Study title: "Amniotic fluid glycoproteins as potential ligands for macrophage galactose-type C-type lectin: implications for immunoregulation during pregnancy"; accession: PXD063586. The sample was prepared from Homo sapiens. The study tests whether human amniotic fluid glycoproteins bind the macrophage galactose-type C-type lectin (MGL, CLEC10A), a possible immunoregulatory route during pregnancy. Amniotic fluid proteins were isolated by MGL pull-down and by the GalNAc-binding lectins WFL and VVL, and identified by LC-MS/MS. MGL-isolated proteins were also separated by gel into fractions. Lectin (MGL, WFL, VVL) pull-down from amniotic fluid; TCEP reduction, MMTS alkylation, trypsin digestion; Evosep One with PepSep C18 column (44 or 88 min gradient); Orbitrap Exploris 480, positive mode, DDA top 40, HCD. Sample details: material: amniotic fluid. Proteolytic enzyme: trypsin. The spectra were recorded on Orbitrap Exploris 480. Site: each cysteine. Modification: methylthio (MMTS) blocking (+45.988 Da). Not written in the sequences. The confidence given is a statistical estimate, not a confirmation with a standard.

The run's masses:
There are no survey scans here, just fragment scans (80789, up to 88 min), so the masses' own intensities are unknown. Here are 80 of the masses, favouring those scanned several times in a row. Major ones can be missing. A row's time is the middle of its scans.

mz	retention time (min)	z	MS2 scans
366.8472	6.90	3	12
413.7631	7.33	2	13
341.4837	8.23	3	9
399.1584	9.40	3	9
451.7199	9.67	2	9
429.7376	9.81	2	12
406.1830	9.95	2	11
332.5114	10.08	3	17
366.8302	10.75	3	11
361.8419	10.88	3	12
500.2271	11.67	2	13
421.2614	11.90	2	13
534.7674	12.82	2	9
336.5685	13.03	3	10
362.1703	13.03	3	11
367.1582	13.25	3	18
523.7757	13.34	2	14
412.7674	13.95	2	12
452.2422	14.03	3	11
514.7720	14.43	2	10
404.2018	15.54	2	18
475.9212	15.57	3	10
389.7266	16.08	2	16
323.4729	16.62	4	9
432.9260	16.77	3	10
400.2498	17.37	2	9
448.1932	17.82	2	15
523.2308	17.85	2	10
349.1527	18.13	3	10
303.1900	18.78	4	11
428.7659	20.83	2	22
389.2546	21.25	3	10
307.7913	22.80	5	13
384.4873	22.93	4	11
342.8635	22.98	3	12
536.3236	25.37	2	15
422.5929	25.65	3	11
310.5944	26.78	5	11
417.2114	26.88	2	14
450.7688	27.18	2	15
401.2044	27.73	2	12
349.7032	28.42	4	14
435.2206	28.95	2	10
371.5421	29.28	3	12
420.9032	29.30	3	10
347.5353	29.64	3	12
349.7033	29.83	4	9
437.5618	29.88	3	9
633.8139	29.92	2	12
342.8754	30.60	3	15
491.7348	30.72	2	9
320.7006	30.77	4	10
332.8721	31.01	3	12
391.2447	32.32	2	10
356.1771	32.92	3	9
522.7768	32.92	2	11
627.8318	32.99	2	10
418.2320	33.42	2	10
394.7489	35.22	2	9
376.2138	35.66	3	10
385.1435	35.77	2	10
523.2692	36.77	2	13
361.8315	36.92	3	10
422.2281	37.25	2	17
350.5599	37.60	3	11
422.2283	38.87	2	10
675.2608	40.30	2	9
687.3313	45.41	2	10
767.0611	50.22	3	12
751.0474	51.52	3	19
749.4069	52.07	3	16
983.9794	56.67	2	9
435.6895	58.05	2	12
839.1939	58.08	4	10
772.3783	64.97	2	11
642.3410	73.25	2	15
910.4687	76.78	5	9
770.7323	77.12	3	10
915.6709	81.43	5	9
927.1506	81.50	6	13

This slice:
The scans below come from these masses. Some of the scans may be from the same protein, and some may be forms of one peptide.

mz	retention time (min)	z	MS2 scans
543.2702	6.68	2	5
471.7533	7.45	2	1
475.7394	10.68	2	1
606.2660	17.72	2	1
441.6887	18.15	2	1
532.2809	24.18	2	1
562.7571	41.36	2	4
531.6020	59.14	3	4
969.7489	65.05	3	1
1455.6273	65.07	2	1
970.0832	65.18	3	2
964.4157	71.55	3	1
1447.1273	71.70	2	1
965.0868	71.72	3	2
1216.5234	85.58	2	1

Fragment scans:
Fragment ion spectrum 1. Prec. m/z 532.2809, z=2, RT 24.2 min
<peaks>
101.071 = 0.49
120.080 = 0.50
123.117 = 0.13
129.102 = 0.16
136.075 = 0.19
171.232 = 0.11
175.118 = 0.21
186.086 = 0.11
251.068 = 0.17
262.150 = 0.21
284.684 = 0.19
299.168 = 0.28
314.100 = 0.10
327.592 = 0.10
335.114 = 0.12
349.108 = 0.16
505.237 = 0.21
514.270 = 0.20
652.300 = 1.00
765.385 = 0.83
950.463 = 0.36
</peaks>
Top candidate: LGQIFDSQR (99%)
Peak identities: imm Q = 101.071, imm F = 120.080, y1 = 175.118, internal GQ = 186.086, b3 = 299.168, y4 = 505.237, y5 = 652.300, y6 = 765.385, y8 = 950.463

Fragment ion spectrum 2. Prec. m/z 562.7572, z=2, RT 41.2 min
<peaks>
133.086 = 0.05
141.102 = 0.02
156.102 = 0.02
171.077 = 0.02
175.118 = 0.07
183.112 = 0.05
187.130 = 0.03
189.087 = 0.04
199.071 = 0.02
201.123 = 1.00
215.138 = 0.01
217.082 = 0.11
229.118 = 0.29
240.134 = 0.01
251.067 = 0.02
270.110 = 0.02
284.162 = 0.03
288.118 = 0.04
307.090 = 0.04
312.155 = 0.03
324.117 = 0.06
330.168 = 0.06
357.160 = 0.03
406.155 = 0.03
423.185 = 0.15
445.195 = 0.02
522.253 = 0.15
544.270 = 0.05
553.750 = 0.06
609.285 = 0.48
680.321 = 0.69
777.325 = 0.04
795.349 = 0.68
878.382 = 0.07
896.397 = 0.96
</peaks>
Top candidate: DLTDASVVCR (99%)
Peak identities: y1 = 175.118, internal TD-CO = 189.087, internal TD-H2O = 199.071, a2 = 201.123, internal LT = 215.138, internal TD = 217.082, b2 = 229.118, internal TDA-H2O = 270.110, internal TDA = 288.118, y2-NH3 = 307.090, b3-H2O = 312.155, y2 = 324.117, b3 = 330.168, y3-NH3 = 406.155, y3 = 423.185, b4 = 445.195, y4 = 522.253, p-H2O 2+ = 553.750, y5 = 609.285, y6 = 680.321, y7 = 795.349, y8-H2O = 878.382, y8 = 896.397

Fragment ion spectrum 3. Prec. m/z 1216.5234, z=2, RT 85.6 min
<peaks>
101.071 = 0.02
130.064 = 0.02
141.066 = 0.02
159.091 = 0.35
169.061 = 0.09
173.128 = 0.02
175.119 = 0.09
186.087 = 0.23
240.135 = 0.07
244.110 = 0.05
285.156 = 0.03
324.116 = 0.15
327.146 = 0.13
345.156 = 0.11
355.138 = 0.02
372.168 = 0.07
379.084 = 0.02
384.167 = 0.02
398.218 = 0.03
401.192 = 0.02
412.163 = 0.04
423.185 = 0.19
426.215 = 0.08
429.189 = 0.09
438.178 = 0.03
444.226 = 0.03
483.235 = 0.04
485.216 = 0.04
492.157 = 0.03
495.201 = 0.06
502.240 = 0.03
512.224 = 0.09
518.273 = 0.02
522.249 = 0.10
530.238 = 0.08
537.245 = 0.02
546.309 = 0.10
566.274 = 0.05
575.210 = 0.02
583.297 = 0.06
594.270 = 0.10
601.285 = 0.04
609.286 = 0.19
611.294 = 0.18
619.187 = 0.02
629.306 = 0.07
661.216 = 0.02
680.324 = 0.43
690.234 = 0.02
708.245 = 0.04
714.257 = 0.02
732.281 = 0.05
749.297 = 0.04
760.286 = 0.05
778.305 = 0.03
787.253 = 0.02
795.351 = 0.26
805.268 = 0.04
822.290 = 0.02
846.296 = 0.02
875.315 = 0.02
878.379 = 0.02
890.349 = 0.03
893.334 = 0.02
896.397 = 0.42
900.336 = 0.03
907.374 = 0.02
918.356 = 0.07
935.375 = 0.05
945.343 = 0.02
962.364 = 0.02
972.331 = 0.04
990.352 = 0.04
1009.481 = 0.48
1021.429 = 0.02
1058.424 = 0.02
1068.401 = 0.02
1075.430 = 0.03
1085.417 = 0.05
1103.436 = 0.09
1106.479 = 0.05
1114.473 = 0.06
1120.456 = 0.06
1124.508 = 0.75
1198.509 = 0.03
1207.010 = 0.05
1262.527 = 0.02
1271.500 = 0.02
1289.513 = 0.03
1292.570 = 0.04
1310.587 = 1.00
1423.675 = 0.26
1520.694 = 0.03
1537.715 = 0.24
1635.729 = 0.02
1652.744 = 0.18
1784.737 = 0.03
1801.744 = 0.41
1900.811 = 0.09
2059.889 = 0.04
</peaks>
Top candidate: GQWGTVCDNLWDLTDASVVCR via the M+2 peak (99%)
Peak identities: imm Q = 101.071, imm W = 159.091, b2-NH3 = 169.061, y1 = 175.119, b2 = 186.087, internal WG = 244.110, y2 = 324.116, internal WGT-H2O = 327.146, internal WGT = 345.156, b3-NH3 = 355.138, b3 = 372.168, a4 = 401.192, b4-NH3 = 412.163, y3 = 423.185, b4 = 429.189, internal WGTV = 444.226, internal CDNL = 492.157, a5 = 502.240, b5-H2O = 512.224, y4 = 522.249, b5 = 530.238, y5 = 609.286, b6-H2O = 611.294, b6 = 629.306, y6 = 680.324, b7-H2O = 760.286, b7 = 778.305, y7 = 795.351, b8-H2O = 875.315, y8-H2O = 878.379, b8 = 893.334, y8 = 896.397, b9-NH3 = 990.352, y9 = 1009.481, y18-NH3 2+ = 1021.429, b10-NH3 = 1103.436, y19-NH3 2+ = 1114.473, b10 = 1120.456, y10 = 1124.508, p-NH3 2+ = 1207.010, b11-NH3 = 1289.513, y11-H2O = 1292.570, y11 = 1310.587, y12 = 1423.675, y13-NH3 = 1520.694, y13 = 1537.715, y14-NH3 = 1635.729, y14 = 1652.744, y15 = 1801.744, y16 = 1900.811

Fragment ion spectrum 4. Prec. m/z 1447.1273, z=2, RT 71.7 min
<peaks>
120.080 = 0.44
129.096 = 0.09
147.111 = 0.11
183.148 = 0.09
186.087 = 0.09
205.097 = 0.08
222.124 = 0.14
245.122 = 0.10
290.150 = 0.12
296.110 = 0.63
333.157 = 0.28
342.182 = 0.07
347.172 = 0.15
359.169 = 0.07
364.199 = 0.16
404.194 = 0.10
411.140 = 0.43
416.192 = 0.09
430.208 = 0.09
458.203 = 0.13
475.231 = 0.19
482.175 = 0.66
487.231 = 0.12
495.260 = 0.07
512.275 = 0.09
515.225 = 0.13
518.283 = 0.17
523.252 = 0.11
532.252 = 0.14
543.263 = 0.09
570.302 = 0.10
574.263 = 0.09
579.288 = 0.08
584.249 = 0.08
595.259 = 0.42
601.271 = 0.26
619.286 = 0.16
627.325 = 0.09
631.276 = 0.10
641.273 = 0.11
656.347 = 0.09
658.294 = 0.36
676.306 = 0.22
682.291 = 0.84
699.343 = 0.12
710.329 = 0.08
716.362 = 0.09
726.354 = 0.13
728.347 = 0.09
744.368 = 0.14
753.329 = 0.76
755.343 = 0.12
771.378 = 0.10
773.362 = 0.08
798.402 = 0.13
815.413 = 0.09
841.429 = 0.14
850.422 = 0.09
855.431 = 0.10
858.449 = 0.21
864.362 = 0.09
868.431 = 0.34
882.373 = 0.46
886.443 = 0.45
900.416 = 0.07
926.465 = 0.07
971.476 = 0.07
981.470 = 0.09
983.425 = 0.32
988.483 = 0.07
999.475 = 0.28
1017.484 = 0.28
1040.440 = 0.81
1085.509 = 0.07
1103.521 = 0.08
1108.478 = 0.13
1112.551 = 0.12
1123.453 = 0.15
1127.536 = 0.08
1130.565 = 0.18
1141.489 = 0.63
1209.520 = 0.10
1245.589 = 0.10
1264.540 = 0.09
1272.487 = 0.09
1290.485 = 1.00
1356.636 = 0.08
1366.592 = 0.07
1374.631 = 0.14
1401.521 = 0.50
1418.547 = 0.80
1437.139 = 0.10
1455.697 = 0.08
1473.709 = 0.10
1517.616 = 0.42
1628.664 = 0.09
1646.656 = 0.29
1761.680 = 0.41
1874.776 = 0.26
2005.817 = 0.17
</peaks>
Top candidate: AAFGQGSGPIMLDEVQCTGTEASLADCK via the M+2 peak (99%)
Peak identities: imm F = 120.080, y1 = 147.111, internal GQ = 186.087, internal FG = 205.097, b3 = 290.150, y2 = 296.110, internal FGQ = 333.157, b4 = 347.172, internal AFGQ = 404.194, y3 = 411.140, b5-NH3 = 458.203, b5 = 475.231, y4 = 482.175, b6-NH3 = 515.225, b6 = 532.252, y5 = 595.259, b7-H2O = 601.271, b7 = 619.286, b8-H2O = 658.294, b8 = 676.306, y6 = 682.291, internal PIMLDE = 699.343, y7 = 753.329, b9-H2O = 755.343, b9 = 773.362, a10 = 858.449, y8-H2O = 864.362, b10-H2O = 868.431, y8 = 882.373, b10 = 886.443, y9 = 983.425, b11-H2O = 999.475, b11 = 1017.484, y10 = 1040.440, y20 2+ = 1108.478, b12-H2O = 1112.551, b12 = 1130.565, y11 = 1141.489, b13 = 1245.589, y24-NH3 2+ = 1264.540, y12-H2O = 1272.487, y12 = 1290.485, b14-H2O = 1356.636, b14 = 1374.631, y13-NH3 = 1401.521, y13 = 1418.547, b15-H2O = 1455.697, b15 = 1473.709, y14 = 1517.616, y15 = 1646.656, y16 = 1761.680, y17 = 1874.776, y18 = 2005.817

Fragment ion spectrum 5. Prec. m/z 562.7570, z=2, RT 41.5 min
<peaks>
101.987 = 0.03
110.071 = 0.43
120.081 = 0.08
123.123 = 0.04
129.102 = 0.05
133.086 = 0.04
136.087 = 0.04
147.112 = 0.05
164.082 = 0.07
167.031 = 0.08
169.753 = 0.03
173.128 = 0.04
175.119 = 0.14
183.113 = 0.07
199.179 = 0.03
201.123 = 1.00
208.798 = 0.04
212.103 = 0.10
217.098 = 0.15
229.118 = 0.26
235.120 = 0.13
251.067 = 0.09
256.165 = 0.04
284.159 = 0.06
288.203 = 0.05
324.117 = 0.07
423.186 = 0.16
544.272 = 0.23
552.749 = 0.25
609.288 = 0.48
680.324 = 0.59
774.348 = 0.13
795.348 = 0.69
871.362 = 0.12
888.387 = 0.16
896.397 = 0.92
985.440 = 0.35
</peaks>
The same precursor as scan 2 and at about the same time. Shared peaks include scan 2's b2, y1, y2, y3, y5, y6, y7 and y8.
Top candidate: DLTDASVVCR (99%)
Peak identities: y1 = 175.119, a2 = 201.123, b2 = 229.118, y2 = 324.117, y3 = 423.186, y5 = 609.288, y6 = 680.324, y7 = 795.348, y8 = 896.397

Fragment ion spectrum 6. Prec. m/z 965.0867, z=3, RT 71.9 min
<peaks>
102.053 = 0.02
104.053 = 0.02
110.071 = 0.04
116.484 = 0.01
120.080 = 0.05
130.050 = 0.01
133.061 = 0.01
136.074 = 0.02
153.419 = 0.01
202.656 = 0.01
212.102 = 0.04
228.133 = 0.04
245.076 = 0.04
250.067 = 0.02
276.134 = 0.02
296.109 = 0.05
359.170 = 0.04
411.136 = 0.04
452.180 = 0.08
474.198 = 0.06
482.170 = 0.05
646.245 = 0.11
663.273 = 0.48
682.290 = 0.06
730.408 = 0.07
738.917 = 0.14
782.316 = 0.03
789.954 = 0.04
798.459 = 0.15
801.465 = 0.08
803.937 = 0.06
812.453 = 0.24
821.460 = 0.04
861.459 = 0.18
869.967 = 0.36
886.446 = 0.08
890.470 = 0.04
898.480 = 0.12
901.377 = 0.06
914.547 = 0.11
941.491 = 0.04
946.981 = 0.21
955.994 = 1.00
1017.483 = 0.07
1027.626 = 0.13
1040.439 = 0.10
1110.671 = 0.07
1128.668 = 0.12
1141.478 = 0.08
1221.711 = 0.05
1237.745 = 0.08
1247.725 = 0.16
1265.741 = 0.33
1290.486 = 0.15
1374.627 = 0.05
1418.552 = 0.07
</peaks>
Top candidate: AAFGQGSGPIMLDEVQCTGTEASLADCK via the M+2 peak (90%)
Peak identities: imm M = 104.053, imm F = 120.080, y2 = 296.109, y3 = 411.136, y4 = 482.170, y6 = 682.290, b10 = 886.446, b11 = 1017.483, y10 = 1040.439, y11 = 1141.478, y12 = 1290.486, b14 = 1374.627, y13 = 1418.552

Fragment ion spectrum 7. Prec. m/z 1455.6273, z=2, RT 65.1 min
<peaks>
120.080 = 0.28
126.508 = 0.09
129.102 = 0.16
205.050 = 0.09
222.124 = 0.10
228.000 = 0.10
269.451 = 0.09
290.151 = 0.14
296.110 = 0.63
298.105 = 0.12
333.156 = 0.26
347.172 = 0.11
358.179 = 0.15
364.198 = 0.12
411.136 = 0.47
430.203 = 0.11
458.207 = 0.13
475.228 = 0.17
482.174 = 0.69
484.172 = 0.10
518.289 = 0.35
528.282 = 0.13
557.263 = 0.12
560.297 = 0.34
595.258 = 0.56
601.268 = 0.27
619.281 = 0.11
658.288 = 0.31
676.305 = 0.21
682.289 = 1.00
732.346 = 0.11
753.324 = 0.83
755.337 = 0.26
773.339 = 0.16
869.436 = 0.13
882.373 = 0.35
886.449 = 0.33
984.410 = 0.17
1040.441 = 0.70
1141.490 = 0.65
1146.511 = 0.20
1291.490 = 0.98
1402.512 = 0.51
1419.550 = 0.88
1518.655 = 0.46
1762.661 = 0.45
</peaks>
Top candidate: AAFGQGSGPIM(ox)LDEVQCTGTEASLADCK via the M+3 peak (65%); alternatively AAFGQGSGPIM(ox)LDEVQ(deam)CTGTEASLADCK via the M+2 peak (35%)
The extra dalton could be deamidation or an isotope peak.
Peak identities (best match): imm F = 120.080, y1-H2O = 129.102, b3 = 290.151, y2 = 296.110, internal FGQ = 333.156, b4 = 347.172, internal PIM(ox) = 358.179, y3 = 411.136, b5-NH3 = 458.207, b5 = 475.228, y4 = 482.174, y5 = 595.258, b7-H2O = 601.268, b7 = 619.281, b8-H2O = 658.288, b8 = 676.305, y6 = 682.289, y7 = 753.324, y8 = 882.373, b10 = 886.449, y10 = 1040.441, y11 = 1141.490

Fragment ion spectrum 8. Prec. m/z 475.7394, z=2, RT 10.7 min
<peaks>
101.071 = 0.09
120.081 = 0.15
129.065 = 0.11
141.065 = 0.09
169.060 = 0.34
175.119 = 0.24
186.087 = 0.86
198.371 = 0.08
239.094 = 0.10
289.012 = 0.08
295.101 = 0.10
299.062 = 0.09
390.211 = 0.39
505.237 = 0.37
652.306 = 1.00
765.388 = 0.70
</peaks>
Against scan 1, this peptide measures about 113.08 Da lighter. The peaks in common include scan 1's y1, y4, y5 and y6. Moved by the same mass: scan 1's b3 to 186.087 (b2 here).
Top candidate: GQIFDSQR (99%)
Peak identities: imm Q = 101.071, imm F = 120.081, b2-NH3 = 169.060, y1 = 175.119, b2 = 186.087, y3 = 390.211, y4 = 505.237, y5 = 652.306, y6 = 765.388

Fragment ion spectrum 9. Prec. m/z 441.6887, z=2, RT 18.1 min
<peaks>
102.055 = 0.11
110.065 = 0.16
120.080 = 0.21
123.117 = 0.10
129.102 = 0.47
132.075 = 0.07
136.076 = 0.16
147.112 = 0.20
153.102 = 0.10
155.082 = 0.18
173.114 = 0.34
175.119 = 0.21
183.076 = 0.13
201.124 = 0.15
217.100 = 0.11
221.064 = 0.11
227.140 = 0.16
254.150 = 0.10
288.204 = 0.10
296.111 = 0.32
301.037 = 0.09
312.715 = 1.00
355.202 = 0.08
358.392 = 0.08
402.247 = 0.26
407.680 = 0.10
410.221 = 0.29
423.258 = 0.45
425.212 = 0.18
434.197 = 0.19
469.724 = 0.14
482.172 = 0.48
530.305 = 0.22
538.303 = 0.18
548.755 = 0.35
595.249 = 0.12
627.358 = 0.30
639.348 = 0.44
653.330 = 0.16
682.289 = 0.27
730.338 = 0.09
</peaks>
Top candidate: EASLADCK (99%)
Peak identities: a1 = 102.055, y1-H2O = 129.102, y1 = 147.112, b2-H2O = 183.076, y2 = 296.111, y4 = 482.172, y5 = 595.249, y6 = 682.289

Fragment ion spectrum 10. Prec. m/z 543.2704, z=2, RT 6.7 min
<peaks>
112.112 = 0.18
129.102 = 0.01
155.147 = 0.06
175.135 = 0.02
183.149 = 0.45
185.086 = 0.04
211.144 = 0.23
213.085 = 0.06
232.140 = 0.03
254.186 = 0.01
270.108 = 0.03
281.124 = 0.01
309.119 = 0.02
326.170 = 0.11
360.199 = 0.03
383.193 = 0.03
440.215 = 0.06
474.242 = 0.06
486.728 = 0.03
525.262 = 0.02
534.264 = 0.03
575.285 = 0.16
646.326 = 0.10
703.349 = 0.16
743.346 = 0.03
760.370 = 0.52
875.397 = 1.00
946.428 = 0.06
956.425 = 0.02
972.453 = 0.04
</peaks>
Top candidate: (+26)-LADGGATNQGR (70%); alternatively anything else (30%)
Peak identities: a1 = 112.112, a2 = 183.149, b2 = 211.144, y2 = 232.140, b3 = 326.170, y3 = 360.199, b4 = 383.193, b5 = 440.215, y4 = 474.242, p-H2O 2+ = 534.264, y5 = 575.285, y6 = 646.326, y7 = 703.349, y8-NH3 = 743.346, y8 = 760.370, y9 = 875.397, y10 = 946.428

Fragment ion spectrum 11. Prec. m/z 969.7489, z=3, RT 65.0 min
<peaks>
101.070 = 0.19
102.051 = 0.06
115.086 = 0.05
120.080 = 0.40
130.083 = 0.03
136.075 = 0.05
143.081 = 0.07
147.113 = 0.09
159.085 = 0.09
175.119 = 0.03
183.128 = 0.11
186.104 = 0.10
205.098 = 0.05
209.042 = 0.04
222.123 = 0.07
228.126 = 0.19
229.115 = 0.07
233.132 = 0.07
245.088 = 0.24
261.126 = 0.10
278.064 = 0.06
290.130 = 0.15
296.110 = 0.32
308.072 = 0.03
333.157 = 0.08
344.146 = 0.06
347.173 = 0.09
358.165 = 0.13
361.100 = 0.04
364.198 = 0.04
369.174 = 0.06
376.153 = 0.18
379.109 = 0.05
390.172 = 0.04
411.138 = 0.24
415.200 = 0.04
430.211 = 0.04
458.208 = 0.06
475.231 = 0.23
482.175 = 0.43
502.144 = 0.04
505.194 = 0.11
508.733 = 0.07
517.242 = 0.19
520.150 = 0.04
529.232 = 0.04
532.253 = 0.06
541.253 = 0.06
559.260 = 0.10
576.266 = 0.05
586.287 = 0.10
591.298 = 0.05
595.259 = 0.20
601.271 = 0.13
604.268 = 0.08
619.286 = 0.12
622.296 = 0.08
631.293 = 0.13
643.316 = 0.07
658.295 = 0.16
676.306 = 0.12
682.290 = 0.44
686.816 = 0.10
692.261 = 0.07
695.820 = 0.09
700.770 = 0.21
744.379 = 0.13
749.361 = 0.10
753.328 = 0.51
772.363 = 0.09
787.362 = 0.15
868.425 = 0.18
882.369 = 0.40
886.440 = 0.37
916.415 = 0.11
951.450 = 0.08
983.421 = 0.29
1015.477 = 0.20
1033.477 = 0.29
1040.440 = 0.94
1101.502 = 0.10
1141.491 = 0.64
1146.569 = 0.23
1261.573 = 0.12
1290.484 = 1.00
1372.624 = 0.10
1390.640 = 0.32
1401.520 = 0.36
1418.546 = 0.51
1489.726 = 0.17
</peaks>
Against scan 9, this peptide measures about 2024.86 Da heavier. The peaks in common include that scan's y1, y2, y4, y5 and y6.
Top candidate: AAFGQGSGPIM(ox)LDEVQCTGTEASLADCK (99%)
Peak identities: imm Q = 101.070, a2 = 115.086, imm F = 120.080, b2 = 143.081, y1 = 147.113, internal FG = 205.098, internal IM(ox)-CO = 233.132, internal IM(ox) = 261.126, internal QC = 278.064, y2 = 296.110, internal CTG = 308.072, internal FGQ = 333.157, internal DEV = 344.146, b4 = 347.173, internal LDE = 358.165, internal QCT-H2O = 361.100, internal M(ox)LD = 376.153, internal QCT = 379.109, y3 = 411.138, internal GPIM(ox) = 415.200, b5-NH3 = 458.208, b5 = 475.231, y4 = 482.175, internal M(ox)LDE = 505.194, b6 = 532.253, y5 = 595.259, b7-H2O = 601.271, b7 = 619.286, b8-H2O = 658.295, b8 = 676.306, y6 = 682.290, y13-H2O 2+ = 700.770, y7 = 753.328, b10-H2O = 868.425, y8 = 882.369, b10 = 886.440, y9 = 983.421, b11-H2O = 1015.477, b11 = 1033.477, y10 = 1040.440, y11 = 1141.491, b12 = 1146.569, y12 = 1290.484, b14-H2O = 1372.624, b14 = 1390.640, y13-NH3 = 1401.520, y13 = 1418.546

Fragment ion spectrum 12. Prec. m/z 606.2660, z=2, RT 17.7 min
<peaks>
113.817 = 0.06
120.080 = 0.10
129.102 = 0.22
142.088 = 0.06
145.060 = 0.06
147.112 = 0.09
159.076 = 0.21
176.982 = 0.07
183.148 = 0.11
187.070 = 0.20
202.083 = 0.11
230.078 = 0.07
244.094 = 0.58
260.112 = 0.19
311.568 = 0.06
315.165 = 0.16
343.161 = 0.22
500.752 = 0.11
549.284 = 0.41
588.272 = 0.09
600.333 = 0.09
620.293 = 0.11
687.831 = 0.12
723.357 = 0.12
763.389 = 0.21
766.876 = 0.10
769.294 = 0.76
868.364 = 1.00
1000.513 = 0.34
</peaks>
Top candidate: DAGVVCTNETR via the M+1 peak (99%)
Peak identities: a2 = 159.076, b2 = 187.070, b3 = 244.094, a4 = 315.165, b4 = 343.161, y5 = 620.293, y6 = 769.294, y7 = 868.364

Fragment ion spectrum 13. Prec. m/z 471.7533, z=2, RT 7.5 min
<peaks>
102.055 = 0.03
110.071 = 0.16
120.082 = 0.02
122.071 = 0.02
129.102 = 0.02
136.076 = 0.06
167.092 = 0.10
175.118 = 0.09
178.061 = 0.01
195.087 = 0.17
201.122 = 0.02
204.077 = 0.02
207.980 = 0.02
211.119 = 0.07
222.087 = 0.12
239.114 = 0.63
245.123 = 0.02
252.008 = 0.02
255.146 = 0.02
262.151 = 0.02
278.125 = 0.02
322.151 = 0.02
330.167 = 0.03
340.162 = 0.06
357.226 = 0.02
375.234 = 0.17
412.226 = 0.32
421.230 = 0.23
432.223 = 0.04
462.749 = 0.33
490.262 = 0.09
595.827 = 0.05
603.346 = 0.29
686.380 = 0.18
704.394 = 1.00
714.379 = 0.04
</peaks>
Top candidate: THTLDLSR (99%)
Peak identities: imm H = 110.071, y1 = 175.118, internal LS = 201.122, a2 = 211.119, b2 = 239.114, y2-NH3 = 245.123, y2 = 262.151, b3-H2O = 322.151, internal TLD = 330.167, b3 = 340.162, y3-H2O = 357.226, y3 = 375.234, y7-H2O 2+ = 412.226, y7 2+ = 421.230, p-H2O 2+ = 462.749, y4 = 490.262, y5 = 603.346, y6-H2O = 686.380, y6 = 704.394

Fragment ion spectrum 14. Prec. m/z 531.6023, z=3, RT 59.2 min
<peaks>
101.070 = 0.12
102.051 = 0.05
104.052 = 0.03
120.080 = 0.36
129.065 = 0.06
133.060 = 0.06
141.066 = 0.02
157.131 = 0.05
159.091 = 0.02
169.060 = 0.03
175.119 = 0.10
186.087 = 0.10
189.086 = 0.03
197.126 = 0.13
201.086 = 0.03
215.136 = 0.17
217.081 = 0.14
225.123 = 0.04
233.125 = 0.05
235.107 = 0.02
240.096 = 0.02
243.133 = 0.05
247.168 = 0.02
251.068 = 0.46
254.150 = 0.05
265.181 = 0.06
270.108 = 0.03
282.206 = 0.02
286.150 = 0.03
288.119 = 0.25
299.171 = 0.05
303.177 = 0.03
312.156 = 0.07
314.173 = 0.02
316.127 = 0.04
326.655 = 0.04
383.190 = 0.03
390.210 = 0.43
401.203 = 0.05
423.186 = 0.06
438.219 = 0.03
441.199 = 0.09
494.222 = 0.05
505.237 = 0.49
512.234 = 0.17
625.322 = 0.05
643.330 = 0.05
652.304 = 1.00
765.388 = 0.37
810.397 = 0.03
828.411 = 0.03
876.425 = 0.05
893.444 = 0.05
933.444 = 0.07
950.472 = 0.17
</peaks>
Against scan 1, the neutral mass is about 529.24 Da heavier. Shared peaks include that scan's y1, y4, y5, y6 and y8. Moved by the same mass: that scan's b3 to 828.411 (b8 here).
Top candidate: ELSEALGQIFDSQR (99%)
Peak identities: imm Q = 101.070, imm F = 120.080, y1 = 175.119, internal GQ = 186.087, internal SE-CO = 189.086, internal EA = 201.086, a2 = 215.136, internal SE = 217.081, b2-H2O = 225.123, b2 = 243.133, internal SEA-H2O = 270.108, y2-NH3 = 286.150, internal SEA = 288.119, internal LGQ = 299.171, y2 = 303.177, b3-H2O = 312.156, internal EAL = 314.173, y5 2+ = 326.655, y3 = 390.210, internal LSEA = 401.203, y7-H2O 2+ = 438.219, b4-H2O = 441.199, y4 = 505.237, b5-H2O = 512.234, b6-H2O = 625.322, b6 = 643.330, y5 = 652.304, y6 = 765.388, b8-H2O = 810.397, b8 = 828.411, y7-NH3 = 876.425, y7 = 893.444, y8-NH3 = 933.444, y8 = 950.472

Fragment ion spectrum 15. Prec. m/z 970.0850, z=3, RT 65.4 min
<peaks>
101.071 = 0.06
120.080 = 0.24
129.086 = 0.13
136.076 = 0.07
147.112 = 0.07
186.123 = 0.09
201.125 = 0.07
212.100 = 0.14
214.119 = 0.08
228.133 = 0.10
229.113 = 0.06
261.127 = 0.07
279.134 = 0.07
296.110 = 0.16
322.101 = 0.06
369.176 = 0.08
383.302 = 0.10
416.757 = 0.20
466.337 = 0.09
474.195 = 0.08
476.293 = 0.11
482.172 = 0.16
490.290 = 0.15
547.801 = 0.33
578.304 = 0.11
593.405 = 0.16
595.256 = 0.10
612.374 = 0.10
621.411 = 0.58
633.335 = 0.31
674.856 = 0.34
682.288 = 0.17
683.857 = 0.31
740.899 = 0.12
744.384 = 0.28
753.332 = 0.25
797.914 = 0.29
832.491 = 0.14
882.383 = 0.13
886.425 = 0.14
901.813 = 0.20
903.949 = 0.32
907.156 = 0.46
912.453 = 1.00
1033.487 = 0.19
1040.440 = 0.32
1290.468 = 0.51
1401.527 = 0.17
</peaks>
Top candidate: AAFGQGSGPIM(ox)LDEVQCTGTEASLADCK via the M+1 peak (90%)
Peak identities: imm Q = 101.071, imm F = 120.080, y1 = 147.112, y2 = 296.110, y4 = 482.172, y5 = 595.256, y6 = 682.288, y7 = 753.332, y8 = 882.383, b10 = 886.425, b11 = 1033.487, y10 = 1040.440, y12 = 1290.468, y13-NH3 = 1401.527

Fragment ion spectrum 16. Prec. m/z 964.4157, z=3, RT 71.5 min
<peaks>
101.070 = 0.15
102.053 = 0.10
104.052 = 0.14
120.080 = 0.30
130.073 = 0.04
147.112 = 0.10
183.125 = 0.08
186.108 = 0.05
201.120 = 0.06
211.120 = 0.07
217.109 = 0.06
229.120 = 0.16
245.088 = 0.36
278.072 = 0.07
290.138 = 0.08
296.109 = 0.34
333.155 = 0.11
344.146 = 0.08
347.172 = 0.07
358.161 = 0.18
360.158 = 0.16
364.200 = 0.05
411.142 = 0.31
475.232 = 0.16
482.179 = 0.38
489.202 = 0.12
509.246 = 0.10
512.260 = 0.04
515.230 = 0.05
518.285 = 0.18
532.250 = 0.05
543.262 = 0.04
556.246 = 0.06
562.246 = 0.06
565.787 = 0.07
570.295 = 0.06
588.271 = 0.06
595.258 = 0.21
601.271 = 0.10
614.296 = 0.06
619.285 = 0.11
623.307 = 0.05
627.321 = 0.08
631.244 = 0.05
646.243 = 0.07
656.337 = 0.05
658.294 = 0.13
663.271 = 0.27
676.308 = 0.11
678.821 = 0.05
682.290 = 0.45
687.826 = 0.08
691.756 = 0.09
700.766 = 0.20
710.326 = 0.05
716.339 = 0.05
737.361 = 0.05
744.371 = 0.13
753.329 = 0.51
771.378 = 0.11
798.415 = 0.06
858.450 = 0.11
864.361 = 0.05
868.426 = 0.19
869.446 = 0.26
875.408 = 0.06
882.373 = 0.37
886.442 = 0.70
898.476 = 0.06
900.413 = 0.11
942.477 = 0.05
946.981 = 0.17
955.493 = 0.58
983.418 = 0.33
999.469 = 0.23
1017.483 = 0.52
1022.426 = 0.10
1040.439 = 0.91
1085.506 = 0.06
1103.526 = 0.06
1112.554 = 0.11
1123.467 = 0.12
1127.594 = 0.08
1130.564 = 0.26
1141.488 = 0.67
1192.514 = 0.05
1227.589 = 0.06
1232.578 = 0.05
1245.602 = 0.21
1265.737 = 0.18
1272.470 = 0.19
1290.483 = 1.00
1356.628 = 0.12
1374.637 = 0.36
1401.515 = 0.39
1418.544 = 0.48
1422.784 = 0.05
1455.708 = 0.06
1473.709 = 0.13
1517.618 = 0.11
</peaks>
Relative to scan 11, the neutral mass is about 16.00 Da lighter. Recurring here: that scan's y6, y7, y8, y9, y10, y11, y12 and y13. Shifted by that mass: scan 11's b11 to 1017.483, b12 to 1130.564, b14 to 1374.637.
Top candidate: AAFGQGSGPIMLDEVQCTGTEASLADCK (99%)
Peak identities: imm Q = 101.070, imm M = 104.052, imm F = 120.080, y1 = 147.112, internal LD = 229.120, y2 = 296.109, internal FGQ = 333.155, internal DEV = 344.146, b4 = 347.172, internal LDE = 358.161, internal MLD = 360.158, y3 = 411.142, b5 = 475.232, y4 = 482.179, internal MLDE = 489.202, b6-NH3 = 515.230, b6 = 532.250, y11-H2O 2+ = 562.246, internal PIMLD = 570.295, y5 = 595.258, b7-H2O = 601.271, b7 = 619.285, b8-H2O = 658.294, b8 = 676.308, y6 = 682.290, y13-H2O 2+ = 700.766, y7 = 753.329, a10 = 858.450, y8-H2O = 864.361, b10-H2O = 868.426, y8 = 882.373, b10 = 886.442, y9 = 983.418, b11-H2O = 999.469, b11 = 1017.483, y10-H2O = 1022.426, y10 = 1040.439, b12-H2O = 1112.554, y11-H2O = 1123.467, b12 = 1130.564, y11 = 1141.488, b13-H2O = 1227.589, b13 = 1245.602, y12-H2O = 1272.470, y12 = 1290.483, b14-H2O = 1356.628, b14 = 1374.637, y13-NH3 = 1401.515, y13 = 1418.544, b15-H2O = 1455.708, b15 = 1473.709, y14 = 1517.618

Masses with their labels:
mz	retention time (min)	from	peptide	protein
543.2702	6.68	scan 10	(+26)-LADGGATNQGR (uncertain)	LGALS3BP, if the peptide is right
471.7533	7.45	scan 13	THTLDLSR	LGALS3BP
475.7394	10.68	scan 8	GQIFDSQR	LGALS3BP
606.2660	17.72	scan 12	DAGVVCTNETR via the M+1 peak	LGALS3BP
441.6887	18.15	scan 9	EASLADCK	LGALS3BP
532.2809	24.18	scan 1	LGQIFDSQR	LGALS3BP
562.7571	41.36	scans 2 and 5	DLTDASVVCR	LGALS3BP
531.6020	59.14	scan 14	ELSEALGQIFDSQR	LGALS3BP
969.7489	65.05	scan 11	AAFGQGSGPIM(ox)LDEVQCTGTEASLADCK	LGALS3BP
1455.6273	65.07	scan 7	AAFGQGSGPIM(ox)LDEVQCTGTEASLADCK via the M+3 peak (uncertain)	LGALS3BP
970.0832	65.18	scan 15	AAFGQGSGPIM(ox)LDEVQCTGTEASLADCK via the M+1 peak	LGALS3BP
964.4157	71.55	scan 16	AAFGQGSGPIMLDEVQCTGTEASLADCK	LGALS3BP
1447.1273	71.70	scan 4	AAFGQGSGPIMLDEVQCTGTEASLADCK via the M+2 peak	LGALS3BP
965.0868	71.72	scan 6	AAFGQGSGPIMLDEVQCTGTEASLADCK via the M+2 peak	LGALS3BP
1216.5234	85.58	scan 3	GQWGTVCDNLWDLTDASVVCR via the M+2 peak	LGALS3BP

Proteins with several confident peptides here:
- Scans 1, 2, 3, 4, 5, 6, 7, 8, 9, 11, 12, 13, 14, 15 and 16: 9 peptides of Galectin-3-binding protein (LGALS3BP, Q08380). These scans cover residues 43-63, 77-104, 118-128 and 130-151 of its 585 residues. Scan 10 may belong here too.